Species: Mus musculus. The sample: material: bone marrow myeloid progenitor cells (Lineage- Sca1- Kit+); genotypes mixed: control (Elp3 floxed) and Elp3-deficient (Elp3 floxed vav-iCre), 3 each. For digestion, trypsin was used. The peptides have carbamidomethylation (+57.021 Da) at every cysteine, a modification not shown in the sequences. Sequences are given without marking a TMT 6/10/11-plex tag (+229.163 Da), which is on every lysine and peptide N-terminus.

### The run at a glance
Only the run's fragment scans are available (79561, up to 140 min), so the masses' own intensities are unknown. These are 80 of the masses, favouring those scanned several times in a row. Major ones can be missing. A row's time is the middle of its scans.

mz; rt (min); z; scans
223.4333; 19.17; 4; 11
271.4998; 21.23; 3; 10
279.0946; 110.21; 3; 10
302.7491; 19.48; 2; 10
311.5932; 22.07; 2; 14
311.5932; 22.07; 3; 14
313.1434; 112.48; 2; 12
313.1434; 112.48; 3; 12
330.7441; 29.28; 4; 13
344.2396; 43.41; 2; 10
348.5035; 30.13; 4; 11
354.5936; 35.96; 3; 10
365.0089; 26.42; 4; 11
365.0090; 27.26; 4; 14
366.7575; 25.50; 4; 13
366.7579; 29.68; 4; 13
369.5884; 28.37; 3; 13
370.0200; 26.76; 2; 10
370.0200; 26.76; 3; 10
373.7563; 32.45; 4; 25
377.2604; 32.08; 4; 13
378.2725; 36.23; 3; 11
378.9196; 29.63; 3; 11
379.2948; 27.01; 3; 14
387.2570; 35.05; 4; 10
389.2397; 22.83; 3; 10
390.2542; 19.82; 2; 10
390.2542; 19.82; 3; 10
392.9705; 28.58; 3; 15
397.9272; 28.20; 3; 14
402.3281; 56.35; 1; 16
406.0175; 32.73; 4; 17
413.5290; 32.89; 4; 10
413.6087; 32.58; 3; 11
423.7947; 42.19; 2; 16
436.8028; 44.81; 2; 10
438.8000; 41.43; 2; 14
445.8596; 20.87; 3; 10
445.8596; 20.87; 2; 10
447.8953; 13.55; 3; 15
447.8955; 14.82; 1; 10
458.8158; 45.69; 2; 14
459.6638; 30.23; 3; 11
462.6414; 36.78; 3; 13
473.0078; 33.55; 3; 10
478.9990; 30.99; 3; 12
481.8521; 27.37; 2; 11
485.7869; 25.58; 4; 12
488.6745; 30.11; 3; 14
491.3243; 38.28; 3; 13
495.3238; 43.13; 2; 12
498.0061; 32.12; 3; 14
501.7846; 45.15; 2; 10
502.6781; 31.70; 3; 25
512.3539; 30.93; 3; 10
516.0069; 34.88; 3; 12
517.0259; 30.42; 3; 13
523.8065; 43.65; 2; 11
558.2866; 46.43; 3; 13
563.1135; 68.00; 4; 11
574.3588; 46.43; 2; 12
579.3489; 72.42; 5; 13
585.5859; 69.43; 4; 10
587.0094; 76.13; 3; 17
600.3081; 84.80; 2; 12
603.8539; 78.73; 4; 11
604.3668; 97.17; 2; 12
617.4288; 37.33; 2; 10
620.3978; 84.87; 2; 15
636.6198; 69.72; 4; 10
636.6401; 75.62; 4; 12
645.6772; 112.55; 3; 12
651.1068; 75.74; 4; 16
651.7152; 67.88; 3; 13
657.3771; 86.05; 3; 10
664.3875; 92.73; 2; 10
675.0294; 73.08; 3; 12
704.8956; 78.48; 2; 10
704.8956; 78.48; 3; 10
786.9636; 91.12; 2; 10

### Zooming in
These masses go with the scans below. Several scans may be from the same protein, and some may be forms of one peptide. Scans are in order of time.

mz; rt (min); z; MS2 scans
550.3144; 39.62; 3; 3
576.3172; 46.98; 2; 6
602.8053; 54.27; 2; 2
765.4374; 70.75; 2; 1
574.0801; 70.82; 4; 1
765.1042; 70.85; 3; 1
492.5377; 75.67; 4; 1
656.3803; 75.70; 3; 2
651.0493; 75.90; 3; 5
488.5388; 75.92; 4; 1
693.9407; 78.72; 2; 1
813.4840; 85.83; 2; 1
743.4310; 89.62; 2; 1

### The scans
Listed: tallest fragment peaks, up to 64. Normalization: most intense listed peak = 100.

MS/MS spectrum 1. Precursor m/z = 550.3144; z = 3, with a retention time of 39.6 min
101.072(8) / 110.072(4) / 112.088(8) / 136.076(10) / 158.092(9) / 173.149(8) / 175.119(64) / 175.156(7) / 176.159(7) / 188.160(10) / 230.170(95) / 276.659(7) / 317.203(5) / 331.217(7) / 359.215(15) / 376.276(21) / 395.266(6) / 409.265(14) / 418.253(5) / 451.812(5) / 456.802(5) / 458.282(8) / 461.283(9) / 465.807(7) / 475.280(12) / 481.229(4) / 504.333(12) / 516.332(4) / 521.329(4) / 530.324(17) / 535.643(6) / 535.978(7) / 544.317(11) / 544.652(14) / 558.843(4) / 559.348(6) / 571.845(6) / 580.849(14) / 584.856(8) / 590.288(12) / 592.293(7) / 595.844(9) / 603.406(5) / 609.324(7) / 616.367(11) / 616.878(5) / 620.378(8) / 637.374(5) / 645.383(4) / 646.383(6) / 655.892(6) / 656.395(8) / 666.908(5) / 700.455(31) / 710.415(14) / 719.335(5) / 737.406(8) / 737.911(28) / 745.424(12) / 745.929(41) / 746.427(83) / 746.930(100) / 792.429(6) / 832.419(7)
Best hit: TKELETAQDR
Reliability: near certain
Protein: Nucleoprotein TPR (Tpr, F6ZDS4)
Explained peaks: 101.072 imm(Q) | 112.088 imm(R-NH3) | 158.092 y1-NH3 | 175.119 y1 | 230.170 whole tag | 331.217 b1 | 409.265 b3++ | 456.802 b4-H2O++ | 465.807 b4++ | 481.229 y8++ | 521.329 b5-H2O++ | 530.324 b5++ | 544.317 parent-H2O+++ | 544.652 parent-H2O+++ M+1 | 571.845 b6-H2O++ | 580.849 b6++ | 590.288 y5 | 616.367 b7++ | 719.335 y6 | 737.911 b9++ | 832.419 y7

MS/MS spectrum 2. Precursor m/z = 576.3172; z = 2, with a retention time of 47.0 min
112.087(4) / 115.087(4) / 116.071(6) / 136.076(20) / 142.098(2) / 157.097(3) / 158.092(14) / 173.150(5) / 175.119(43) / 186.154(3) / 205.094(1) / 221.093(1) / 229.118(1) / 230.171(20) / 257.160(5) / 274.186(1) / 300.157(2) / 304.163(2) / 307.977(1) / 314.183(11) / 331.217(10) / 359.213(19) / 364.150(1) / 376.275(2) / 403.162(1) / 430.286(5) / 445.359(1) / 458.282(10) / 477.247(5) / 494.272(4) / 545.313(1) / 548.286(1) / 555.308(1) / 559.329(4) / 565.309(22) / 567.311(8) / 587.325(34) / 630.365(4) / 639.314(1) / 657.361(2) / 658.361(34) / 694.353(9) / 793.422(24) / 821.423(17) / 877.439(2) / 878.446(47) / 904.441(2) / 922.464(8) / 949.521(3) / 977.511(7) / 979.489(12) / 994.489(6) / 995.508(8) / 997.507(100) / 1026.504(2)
Best hit: EVEAYGVR
Reliability: near certain
Protein: Mast cell protease-11 (Prss34, Q80UR4)
Explained peaks: 112.087 imm(R-NH3) | 136.076 imm(Y) | 157.097 GV internal | 158.092 y1-NH3 | 175.119 y1 | 221.093 YG internal | 229.118 VE internal | 230.171 whole tag | 257.160 y2-NH3 | 274.186 y2 | 300.157 VEA internal | 314.183 y3-NH3 | 331.217 a1 | 359.213 b1 | 364.150 EAY internal | 430.286 a2 | 458.282 b2 | 477.247 y4-NH3 | 494.272 y4 | 548.286 y5-NH3 | 559.329 a3 | 565.309 y5 | 567.311 parent-H2O++ | 587.325 b3 | 630.365 a4 | 658.361 b4 | 694.353 y6 | 793.422 y7 | 821.423 b5 | 878.446 b6 | 949.521 a7 | 977.511 b7

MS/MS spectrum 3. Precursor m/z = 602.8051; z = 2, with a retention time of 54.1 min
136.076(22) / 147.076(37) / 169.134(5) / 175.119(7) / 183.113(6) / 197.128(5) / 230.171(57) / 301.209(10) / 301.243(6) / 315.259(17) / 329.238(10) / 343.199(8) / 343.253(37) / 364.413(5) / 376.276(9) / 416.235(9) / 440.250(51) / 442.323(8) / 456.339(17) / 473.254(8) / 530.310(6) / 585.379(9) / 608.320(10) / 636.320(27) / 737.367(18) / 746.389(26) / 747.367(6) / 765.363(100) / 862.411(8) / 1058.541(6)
Best hit: ADGYEPPVQ
Reliability: near certain
Protein: Small ribosomal subunit protein eS1 (Rps3a, P97351)
Explained peaks: 136.076 imm(Y) | 147.076 y1 | 169.134 PV-CO internal | 197.128 PV internal | 230.171 whole tag | 301.209 b1 | 343.199 y3 | 416.235 b2 | 440.250 y4 | 473.254 b3 | 636.320 b4 | 737.367 a5 | 765.363 b5 | 862.411 b6 | 1058.541 b8

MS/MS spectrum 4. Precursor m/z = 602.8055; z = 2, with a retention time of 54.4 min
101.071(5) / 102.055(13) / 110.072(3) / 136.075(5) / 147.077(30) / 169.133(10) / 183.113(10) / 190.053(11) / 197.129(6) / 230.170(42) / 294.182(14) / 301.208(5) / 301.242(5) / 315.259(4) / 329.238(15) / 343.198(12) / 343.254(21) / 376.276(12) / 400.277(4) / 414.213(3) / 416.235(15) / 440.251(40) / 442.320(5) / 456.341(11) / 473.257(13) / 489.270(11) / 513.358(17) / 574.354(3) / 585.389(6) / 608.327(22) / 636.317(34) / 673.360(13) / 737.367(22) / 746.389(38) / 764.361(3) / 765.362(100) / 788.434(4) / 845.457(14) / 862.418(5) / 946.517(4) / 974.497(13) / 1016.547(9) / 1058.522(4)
The same precursor as scan 3 and at about the same time. The peaks in common include that scan's b2, b3, b4, b5, b6, y1, y3 and y4.
Best hit: ADGYEPPVQ
Reliability: near certain
Protein: Small ribosomal subunit protein eS1 (Rps3a, P97351)
Explained peaks: 101.071 imm(Q) | 102.055 imm(E) | 136.075 imm(Y) | 147.077 y1 | 169.133 PV-CO internal | 197.129 PV internal | 230.170 whole tag | 294.182 PPV internal | 301.208 b1 | 343.198 y3 | 416.235 b2 | 440.251 y4 | 473.257 b3 | 608.327 a4 | 636.317 b4 | 737.367 a5 | 765.362 b5 | 862.418 b6

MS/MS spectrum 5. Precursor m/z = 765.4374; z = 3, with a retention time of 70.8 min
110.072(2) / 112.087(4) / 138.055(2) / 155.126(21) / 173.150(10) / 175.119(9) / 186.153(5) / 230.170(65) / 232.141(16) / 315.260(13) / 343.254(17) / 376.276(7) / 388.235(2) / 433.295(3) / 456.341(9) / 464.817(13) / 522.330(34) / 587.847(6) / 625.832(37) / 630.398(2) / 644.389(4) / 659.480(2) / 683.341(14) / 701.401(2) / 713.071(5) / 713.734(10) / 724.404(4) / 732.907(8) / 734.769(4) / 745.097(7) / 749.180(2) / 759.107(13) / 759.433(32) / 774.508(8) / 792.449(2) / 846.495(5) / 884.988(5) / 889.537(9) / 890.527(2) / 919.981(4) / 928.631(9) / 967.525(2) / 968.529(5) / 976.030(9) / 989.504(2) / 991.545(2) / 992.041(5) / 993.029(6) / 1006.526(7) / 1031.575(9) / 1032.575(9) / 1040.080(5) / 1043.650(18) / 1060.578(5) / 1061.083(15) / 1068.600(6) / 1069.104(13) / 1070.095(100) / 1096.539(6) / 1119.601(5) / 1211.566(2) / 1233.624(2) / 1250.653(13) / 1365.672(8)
Best hit: IIKDDMLCAGKEGR isolated at M+1
Reliability: near certain
Protein: Mast cell protease-11 (Prss34, Q80UR4)
Explained peaks: 112.087 imm(R-NH3) | 175.119 y1 | 230.170 whole tag | 232.141 y2 | 315.260 a1 | 343.254 b1 | 388.235 y5++ | 456.341 b2 | 464.817 b4++ | 522.330 b5++ | 587.847 b6++ | 625.832 y9++ | 644.389 b7++ | 683.341 y10++ | 701.401 y4-NH3 | 724.404 b8++ | 759.107 parent-H2O+++ | 759.433 parent-NH3+++ | 846.495 y6 | 928.631 b4 | 967.525 y13-NH3++ | 976.030 y13++ | 989.504 y7-NH3 | 1006.526 y7 | 1031.575 b12++ | 1043.650 b5 | 1119.601 y8 | 1233.624 y9-NH3 | 1250.653 y9 | 1365.672 y10

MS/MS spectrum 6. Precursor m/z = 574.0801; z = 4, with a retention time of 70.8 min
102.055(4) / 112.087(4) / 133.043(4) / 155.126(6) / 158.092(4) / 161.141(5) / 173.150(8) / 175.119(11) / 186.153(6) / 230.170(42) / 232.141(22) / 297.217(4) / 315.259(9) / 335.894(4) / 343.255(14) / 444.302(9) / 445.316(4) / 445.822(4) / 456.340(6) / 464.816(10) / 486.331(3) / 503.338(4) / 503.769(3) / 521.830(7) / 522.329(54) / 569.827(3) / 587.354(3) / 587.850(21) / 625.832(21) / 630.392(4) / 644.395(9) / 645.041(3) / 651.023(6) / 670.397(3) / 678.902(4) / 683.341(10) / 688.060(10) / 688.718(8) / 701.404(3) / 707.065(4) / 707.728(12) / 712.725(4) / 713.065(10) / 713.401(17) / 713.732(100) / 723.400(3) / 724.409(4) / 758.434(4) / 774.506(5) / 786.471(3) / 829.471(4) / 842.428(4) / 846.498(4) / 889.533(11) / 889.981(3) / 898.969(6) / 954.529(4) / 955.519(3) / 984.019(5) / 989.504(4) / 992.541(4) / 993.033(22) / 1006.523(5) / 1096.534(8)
Best hit: IIKDDMLCAGKEGR
Reliability: near certain
Protein: Mast cell protease-11 (Prss34, Q80UR4)
Explained peaks: 102.055 imm(E) | 112.087 imm(R-NH3) | 133.043 imm(C(cam)) | 158.092 y1-NH3 | 175.119 y1 | 230.170 whole tag | 232.141 y2 | 315.259 a1 | 343.255 b1 | 456.340 b2 | 464.816 b4++ | 503.769 y7++ | 522.329 b5++ | 569.827 parent-NH3++++ | 587.850 b6++ | 625.832 y9++ | 644.395 b7++ | 645.041 b11+++ | 651.023 y13+++ | 683.341 y10++ | 688.060 b12+++ | 701.404 IKDD internal | 707.065 b13+++ | 724.409 b8++ | 758.434 y5-NH3 | 829.471 y6-NH3 | 846.498 y6 | 989.504 y7-NH3 | 1006.523 y7

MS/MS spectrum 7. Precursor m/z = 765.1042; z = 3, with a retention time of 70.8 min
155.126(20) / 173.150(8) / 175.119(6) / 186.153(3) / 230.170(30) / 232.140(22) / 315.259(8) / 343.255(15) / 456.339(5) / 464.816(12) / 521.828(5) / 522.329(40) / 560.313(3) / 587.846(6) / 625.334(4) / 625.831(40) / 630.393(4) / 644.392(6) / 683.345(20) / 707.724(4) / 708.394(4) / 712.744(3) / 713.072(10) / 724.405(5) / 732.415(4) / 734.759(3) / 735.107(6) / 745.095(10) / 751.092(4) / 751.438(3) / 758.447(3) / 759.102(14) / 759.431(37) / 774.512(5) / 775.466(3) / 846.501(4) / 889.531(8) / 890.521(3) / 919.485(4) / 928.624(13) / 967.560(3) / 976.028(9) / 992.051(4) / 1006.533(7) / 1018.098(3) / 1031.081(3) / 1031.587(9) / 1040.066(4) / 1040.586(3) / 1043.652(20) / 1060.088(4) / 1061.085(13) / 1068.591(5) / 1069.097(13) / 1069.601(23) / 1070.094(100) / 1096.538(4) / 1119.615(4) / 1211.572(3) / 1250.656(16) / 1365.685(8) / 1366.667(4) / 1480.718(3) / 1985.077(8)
The same neutral mass as scan 6, at another charge and at about the same time. Shared peaks include scan 6's b7++, b8++, y1, y2, y6, y7, y9++ and y10++.
Best hit: IIKDDMLCAGKEGR
Reliability: near certain
Protein: Mast cell protease-11 (Prss34, Q80UR4)
Explained peaks: 175.119 y1 | 230.170 whole tag | 232.140 y2 | 315.259 a1 | 343.255 b1 | 456.339 b2 | 464.816 b4++ | 522.329 b5++ | 560.313 y8++ | 587.846 b6++ | 625.831 y9++ | 644.392 b7++ | 683.345 y10++ | 724.405 b8++ | 759.102 parent-H2O+++ | 759.431 parent-NH3+++ | 775.466 y5 | 846.501 y6 | 919.485 y12++ | 928.624 b4 | 976.028 y13++ | 1006.533 y7 | 1031.587 b12++ | 1043.652 b5 | 1060.088 b13++ | 1119.615 y8 | 1250.656 y9 | 1365.685 y10 | 1480.718 y11

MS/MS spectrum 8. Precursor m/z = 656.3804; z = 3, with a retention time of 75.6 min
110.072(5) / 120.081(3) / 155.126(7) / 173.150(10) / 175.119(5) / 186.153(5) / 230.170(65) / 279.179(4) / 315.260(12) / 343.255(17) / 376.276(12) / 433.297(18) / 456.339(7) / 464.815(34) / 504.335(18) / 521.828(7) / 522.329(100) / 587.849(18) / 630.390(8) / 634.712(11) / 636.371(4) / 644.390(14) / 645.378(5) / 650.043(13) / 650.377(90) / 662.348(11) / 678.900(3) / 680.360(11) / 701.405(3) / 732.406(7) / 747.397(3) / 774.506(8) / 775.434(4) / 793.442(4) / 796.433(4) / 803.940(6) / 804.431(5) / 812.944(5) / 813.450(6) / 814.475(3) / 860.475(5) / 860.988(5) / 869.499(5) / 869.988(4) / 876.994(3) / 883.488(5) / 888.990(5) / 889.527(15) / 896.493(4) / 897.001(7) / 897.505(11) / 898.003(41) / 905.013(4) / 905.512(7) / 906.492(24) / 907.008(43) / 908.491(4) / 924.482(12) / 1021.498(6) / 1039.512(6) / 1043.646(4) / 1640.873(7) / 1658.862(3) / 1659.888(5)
Against scan 7, this peptide measures about 326.17 Da lighter. The peaks in common include scan 7's b1, b2, b4++, b5 and b5++. Moved by the same mass, divided by the ion's charge: scan 7's y9 to 924.482 (y6 here), y10 to 1039.512 (y7 here), y13++ to 812.944 (y10++ here).
Best hit: IIKDDM[Oxidation]LCAGK
Reliability: near certain
Protein: Mast cell protease-11 (Prss34, Q80UR4)
Explained peaks: 230.170 whole tag | 315.260 a1 | 343.255 b1 | 376.276 y1 | 433.297 y2 | 456.339 b2 | 464.815 b4++ | 504.335 y3 | 522.329 b5++ | 650.377 parent-H2O+++ | 701.405 IKDD internal | 732.406 b8++ | 747.397 y9-H2O++ | 796.433 b10++ | 803.940 y10-H2O++ | 804.431 y10-NH3++ | 812.944 y10++ | 813.450 y10++ M+1 | 924.482 y6 | 1021.498 y7-H2O | 1039.512 y7 | 1043.646 b5

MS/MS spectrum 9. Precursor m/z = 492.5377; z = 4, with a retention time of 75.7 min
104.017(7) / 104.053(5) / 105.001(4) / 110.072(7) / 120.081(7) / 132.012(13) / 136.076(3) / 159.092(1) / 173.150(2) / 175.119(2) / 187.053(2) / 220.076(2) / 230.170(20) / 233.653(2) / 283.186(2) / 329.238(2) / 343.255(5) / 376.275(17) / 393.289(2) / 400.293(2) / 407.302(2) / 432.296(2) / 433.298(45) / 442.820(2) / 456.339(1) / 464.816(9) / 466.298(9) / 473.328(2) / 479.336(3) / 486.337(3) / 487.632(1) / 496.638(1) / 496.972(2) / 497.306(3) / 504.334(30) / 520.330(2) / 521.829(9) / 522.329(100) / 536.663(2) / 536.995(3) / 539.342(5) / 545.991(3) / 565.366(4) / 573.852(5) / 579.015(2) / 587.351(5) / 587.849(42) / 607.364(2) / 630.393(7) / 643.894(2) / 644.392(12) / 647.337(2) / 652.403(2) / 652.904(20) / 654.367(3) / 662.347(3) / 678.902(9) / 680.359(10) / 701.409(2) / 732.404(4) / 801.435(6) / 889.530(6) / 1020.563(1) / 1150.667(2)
The same neutral mass as scan 8, in a different charge state and at about the same time. The peaks in common include that scan's b1, b2, b4++, b5++, b8++, y1, y2 and y3.
Best hit: IIKDDM[Oxidation]LCAGK
Reliability: near certain
Protein: Mast cell protease-11 (Prss34, Q80UR4)
Explained peaks: 104.053 imm(M) | 230.170 whole tag | 343.255 b1 | 376.275 y1 | 407.302 b3++ | 433.298 y2 | 456.339 b2 | 464.816 b4++ | 504.334 y3 | 522.329 b5++ | 647.337 y4-NH3 | 732.404 b8++

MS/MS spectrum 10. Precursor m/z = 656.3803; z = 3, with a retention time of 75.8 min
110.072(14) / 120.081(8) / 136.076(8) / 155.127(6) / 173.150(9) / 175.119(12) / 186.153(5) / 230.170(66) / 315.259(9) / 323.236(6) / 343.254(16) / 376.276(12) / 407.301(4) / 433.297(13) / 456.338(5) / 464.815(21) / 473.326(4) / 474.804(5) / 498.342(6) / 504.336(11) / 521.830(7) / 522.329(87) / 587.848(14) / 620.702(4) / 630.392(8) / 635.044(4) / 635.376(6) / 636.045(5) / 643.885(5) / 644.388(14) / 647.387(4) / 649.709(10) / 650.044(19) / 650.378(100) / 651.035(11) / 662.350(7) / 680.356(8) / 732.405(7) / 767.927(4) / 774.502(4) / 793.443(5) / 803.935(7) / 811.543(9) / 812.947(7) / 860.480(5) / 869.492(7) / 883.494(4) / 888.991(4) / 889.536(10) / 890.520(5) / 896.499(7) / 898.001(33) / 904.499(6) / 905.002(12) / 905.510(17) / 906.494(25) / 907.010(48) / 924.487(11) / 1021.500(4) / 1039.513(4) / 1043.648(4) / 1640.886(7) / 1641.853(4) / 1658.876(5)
The same precursor as scan 8 and at about the same time. The peaks in common include scan 8's b5++, b8++, y1, y2, y3, y6, y7 and y10++.
Best hit: IIKDDM[Oxidation]LCAGK
Reliability: near certain
Protein: Mast cell protease-11 (Prss34, Q80UR4)
Explained peaks: 230.170 whole tag | 315.259 a1 | 343.254 b1 | 376.276 y1 | 407.301 b3++ | 433.297 y2 | 456.338 b2 | 464.815 b4++ | 504.336 y3 | 522.329 b5++ | 635.044 parent-CH4SO+++ | 635.376 parent-CH4SO+++ M+1 | 650.378 parent-H2O+++ | 732.405 b8++ | 767.927 b9++ | 803.935 y10-H2O++ | 812.947 y10++ | 924.487 y6 | 1021.500 y7-H2O | 1039.513 y7 | 1043.648 b5

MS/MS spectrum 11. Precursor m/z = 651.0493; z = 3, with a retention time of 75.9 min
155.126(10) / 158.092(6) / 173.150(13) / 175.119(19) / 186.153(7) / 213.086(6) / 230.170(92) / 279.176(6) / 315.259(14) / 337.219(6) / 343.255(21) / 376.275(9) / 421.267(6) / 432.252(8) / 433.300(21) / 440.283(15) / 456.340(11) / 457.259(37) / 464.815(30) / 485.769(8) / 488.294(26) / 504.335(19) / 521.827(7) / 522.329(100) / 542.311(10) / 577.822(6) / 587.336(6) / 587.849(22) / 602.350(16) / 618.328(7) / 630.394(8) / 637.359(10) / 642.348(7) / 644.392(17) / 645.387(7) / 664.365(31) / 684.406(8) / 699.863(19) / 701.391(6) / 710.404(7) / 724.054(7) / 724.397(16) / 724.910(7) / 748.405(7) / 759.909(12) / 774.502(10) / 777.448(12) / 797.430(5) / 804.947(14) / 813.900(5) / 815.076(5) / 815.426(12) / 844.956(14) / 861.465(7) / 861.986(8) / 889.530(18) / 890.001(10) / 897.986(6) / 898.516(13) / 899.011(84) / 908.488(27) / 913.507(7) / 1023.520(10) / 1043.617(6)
Against scan 10, the neutral mass is about 15.99 Da lighter. Recurring here: that scan's b1, b2, b4++, b5++, y1, y2 and y3. Shifted by that mass, divided by the ion's charge: that scan's y6 to 908.488, y7 to 1023.520, y10++ to 804.947.
Best hit: IIKDDMLCAGK
Reliability: near certain
Protein: Mast cell protease-11 (Prss34, Q80UR4)
Explained peaks: 230.170 whole tag | 315.259 a1 | 343.255 b1 | 376.275 y1 | 433.300 y2 | 456.340 b2 | 464.815 b4++ | 504.335 y3 | 522.329 b5++ | 587.849 b6++ | 644.392 b7++ | 664.365 y4 | 748.405 y9++ | 777.448 y5 | 804.947 y10++ | 908.488 y6 | 1023.520 y7

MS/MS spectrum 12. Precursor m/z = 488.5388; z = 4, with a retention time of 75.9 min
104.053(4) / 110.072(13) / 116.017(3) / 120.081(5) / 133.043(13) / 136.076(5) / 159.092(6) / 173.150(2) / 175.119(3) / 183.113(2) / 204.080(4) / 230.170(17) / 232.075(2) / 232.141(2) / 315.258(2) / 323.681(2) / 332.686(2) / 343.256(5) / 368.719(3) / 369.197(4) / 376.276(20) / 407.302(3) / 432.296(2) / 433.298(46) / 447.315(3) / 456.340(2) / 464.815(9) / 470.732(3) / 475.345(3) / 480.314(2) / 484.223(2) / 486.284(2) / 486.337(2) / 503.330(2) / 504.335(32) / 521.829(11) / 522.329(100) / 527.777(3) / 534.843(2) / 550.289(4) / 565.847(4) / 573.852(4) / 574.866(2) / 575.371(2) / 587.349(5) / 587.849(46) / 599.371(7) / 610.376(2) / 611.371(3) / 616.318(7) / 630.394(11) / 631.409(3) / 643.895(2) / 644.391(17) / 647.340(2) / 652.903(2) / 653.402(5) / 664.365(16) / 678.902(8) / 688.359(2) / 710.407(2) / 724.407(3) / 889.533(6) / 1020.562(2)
Same neutral mass as scan 11, at another charge and at about the same time. Recurring here: scan 11's b4++, b5++, b6++, b7++, y1, y2, y3 and y4.
Best hit: IIKDDMLCAGK
Reliability: near certain
Protein: Mast cell protease-11 (Prss34, Q80UR4)
Explained peaks: 104.053 imm(M) | 133.043 imm(C(cam)) | 204.080 CA-CO internal | 230.170 whole tag | 232.075 CA internal | 315.258 a1 | 332.686 y4++ | 343.256 b1 | 376.276 y1 | 407.302 b3++ | 433.298 y2 | 456.340 b2 | 464.815 b4++ | 504.335 y3 | 522.329 b5++ | 587.849 b6++ | 644.391 b7++ | 647.340 y4-NH3 | 664.365 y4 | 724.407 b8++

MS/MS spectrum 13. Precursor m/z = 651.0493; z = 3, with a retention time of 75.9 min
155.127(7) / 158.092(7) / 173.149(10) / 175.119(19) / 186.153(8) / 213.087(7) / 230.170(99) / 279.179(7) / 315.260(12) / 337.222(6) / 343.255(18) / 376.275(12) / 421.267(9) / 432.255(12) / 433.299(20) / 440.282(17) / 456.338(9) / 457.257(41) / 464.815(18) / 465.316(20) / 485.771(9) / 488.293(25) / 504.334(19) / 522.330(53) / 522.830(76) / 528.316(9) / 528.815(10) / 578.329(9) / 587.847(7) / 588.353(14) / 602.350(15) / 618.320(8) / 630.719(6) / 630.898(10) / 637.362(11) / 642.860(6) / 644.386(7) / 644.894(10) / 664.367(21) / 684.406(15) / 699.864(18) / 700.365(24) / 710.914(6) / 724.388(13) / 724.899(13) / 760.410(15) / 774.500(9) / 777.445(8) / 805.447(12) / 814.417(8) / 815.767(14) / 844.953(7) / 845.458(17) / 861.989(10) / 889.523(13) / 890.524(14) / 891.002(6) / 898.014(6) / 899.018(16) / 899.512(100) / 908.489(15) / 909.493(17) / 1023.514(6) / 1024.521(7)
The same precursor as scan 11 and at about the same time. Recurring here: scan 11's b7++, y1, y2, y3, y4, y5, y6 and y7.
Best hit: IIKDDMLCAGK
Reliability: near certain
Protein: Mast cell protease-11 (Prss34, Q80UR4)
Explained peaks: 230.170 whole tag | 315.260 a1 | 343.255 b1 | 376.275 y1 | 433.299 y2 | 456.338 b2 | 464.815 b4++ | 465.316 b4++ M+1 | 504.334 y3 | 522.330 b5++ | 587.847 b6++ | 644.386 b7++ | 664.367 y4 | 777.445 y5 | 908.489 y6 | 909.493 y6 M+1 | 1023.514 y7 | 1024.521 y7 M+1

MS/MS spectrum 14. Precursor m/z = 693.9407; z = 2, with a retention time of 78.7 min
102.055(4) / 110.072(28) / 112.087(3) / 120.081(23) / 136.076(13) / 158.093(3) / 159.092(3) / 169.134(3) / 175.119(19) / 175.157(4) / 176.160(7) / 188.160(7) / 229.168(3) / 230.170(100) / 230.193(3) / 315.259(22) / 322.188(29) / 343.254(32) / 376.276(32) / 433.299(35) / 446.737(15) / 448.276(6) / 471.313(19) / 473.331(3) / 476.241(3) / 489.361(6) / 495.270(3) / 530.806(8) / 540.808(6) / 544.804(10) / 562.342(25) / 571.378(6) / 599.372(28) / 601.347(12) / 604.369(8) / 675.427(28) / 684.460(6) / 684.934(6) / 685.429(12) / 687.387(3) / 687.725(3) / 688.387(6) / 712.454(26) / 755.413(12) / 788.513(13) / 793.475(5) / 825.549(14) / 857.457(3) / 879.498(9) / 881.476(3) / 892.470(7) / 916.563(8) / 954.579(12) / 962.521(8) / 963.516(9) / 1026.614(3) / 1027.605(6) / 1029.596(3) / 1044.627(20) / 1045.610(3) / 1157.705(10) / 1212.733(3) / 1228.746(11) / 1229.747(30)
Best hit: IQQIIEGK
Reliability: near certain
Protein: Dynamin-like GTPase OPA1, mitochondrial (Opa1, P58281)
Explained peaks: 102.055 imm(E) | 230.170 whole tag | 315.259 a1 | 343.254 b1 | 376.276 y1 | 433.299 y2 | 471.313 b2 | 562.342 y3 | 571.378 a3 | 599.372 b3 | 675.427 y4 | 684.460 a4 | 684.934 parent-H2O++ | 685.429 parent-NH3++ | 712.454 b4 | 788.513 y5 | 825.549 b5 | 916.563 y6 | 954.579 b6 | 1026.614 y7-H2O | 1027.605 y7-NH3 | 1044.627 y7

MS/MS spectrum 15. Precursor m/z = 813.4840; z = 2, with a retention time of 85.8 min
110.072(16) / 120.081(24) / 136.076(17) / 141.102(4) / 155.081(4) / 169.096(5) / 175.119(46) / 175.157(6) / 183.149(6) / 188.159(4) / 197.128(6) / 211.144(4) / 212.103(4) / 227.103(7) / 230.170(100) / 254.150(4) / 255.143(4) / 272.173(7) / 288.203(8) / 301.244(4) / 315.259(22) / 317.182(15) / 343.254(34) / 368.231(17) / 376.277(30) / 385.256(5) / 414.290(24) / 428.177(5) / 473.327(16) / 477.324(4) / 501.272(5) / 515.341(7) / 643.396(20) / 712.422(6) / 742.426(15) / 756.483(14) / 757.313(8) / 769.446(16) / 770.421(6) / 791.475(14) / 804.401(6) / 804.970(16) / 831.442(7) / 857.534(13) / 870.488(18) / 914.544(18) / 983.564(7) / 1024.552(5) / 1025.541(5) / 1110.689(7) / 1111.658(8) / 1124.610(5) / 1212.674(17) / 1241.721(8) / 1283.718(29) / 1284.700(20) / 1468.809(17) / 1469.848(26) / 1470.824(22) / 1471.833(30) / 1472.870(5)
Best hit: LATQLTGPVMPIR
Reliability: near certain
Protein: Large ribosomal subunit protein eL13 (Rpl13, P47963)
Explained peaks: 155.081 GP internal | 175.119 y1 | 183.149 PI-CO internal | 197.128 PV internal | 211.144 PI internal | 230.170 whole tag | 254.150 GPV internal | 288.203 y2 | 315.259 a1 | 343.254 b1 | 368.231 y3-NH3 | 385.256 y3 | 414.290 b2 | 515.341 b3 | 643.396 b4 | 712.422 y6 | 756.483 b5 | 769.446 y7 | 804.970 parent-NH3++ | 857.534 b6 | 870.488 y8 | 914.544 b7 | 983.564 y9 | 1110.689 b9 | 1212.674 y11 | 1241.721 b10 | 1283.718 y12

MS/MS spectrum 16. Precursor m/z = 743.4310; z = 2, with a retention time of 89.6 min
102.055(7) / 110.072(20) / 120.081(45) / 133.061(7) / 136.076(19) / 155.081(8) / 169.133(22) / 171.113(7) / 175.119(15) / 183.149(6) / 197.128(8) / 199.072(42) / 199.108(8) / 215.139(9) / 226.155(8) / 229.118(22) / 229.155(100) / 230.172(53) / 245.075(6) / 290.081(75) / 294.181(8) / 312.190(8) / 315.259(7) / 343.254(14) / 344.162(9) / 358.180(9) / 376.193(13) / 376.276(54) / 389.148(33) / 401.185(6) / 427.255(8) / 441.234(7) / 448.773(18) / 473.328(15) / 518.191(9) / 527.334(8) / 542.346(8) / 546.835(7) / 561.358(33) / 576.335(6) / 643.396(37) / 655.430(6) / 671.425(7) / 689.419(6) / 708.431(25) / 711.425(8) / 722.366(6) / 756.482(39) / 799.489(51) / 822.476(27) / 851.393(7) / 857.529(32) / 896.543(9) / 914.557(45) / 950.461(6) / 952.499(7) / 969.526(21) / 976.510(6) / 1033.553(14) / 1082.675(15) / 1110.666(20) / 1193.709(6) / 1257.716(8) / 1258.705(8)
Compared with scan 15, this peptide measures about 140.11 Da lighter. Shared peaks include scan 15's b1, b4, b5, b6, b7 and b9.
Best hit: LATQLTGPVM[Oxidation]PI
Reliability: near certain
Protein: Large ribosomal subunit protein eL13 (Rpl13, P47963)
Explained peaks: 229.155 y2 | 230.172 whole tag | 312.190 y3-CH4SO | 315.259 a1 | 343.254 b1 | 344.162 PVM[Oxidation] internal | 358.180 y3-H2O | 376.193 y3 | 401.185 GPVM[Oxidation] internal | 643.396 b4 | 756.482 b5 | 857.529 b6 | 896.543 b7-H2O | 914.557 b7 | 1082.675 a9 | 1110.666 b9 | 1193.709 b10-CH4SO | 1257.716 b10

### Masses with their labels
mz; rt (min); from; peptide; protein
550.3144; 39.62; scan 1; TKELETAQDR; Tpr
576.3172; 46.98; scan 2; EVEAYGVR; Prss34
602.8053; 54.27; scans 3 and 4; ADGYEPPVQ; Rps3a
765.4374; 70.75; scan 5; IIKDDMLCAGKEGR isolated at M+1; Prss34
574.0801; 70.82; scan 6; IIKDDMLCAGKEGR; Prss34
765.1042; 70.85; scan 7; IIKDDMLCAGKEGR; Prss34
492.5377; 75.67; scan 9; IIKDDM[Oxidation]LCAGK; Prss34
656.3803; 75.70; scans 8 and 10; IIKDDM[Oxidation]LCAGK; Prss34
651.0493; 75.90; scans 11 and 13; IIKDDMLCAGK; Prss34
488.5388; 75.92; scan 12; IIKDDMLCAGK; Prss34
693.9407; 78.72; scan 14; IQQIIEGK; Opa1
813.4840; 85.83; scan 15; LATQLTGPVMPIR; Rpl13
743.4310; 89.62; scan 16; LATQLTGPVM[Oxidation]PI; Rpl13

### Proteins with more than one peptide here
- Scans 2, 5, 6, 7, 8, 9, 10, 11, 12 and 13: 3 peptides of Mast cell protease-11 (Prss34, Q80UR4). These scans cover residues 87-94 and 214-227 of its 318 residues.
- Scans 15 and 16: 2 peptides of Large ribosomal subunit protein eL13 (Rpl13, P47963). These scans cover residues 146-158 of its 211 residues.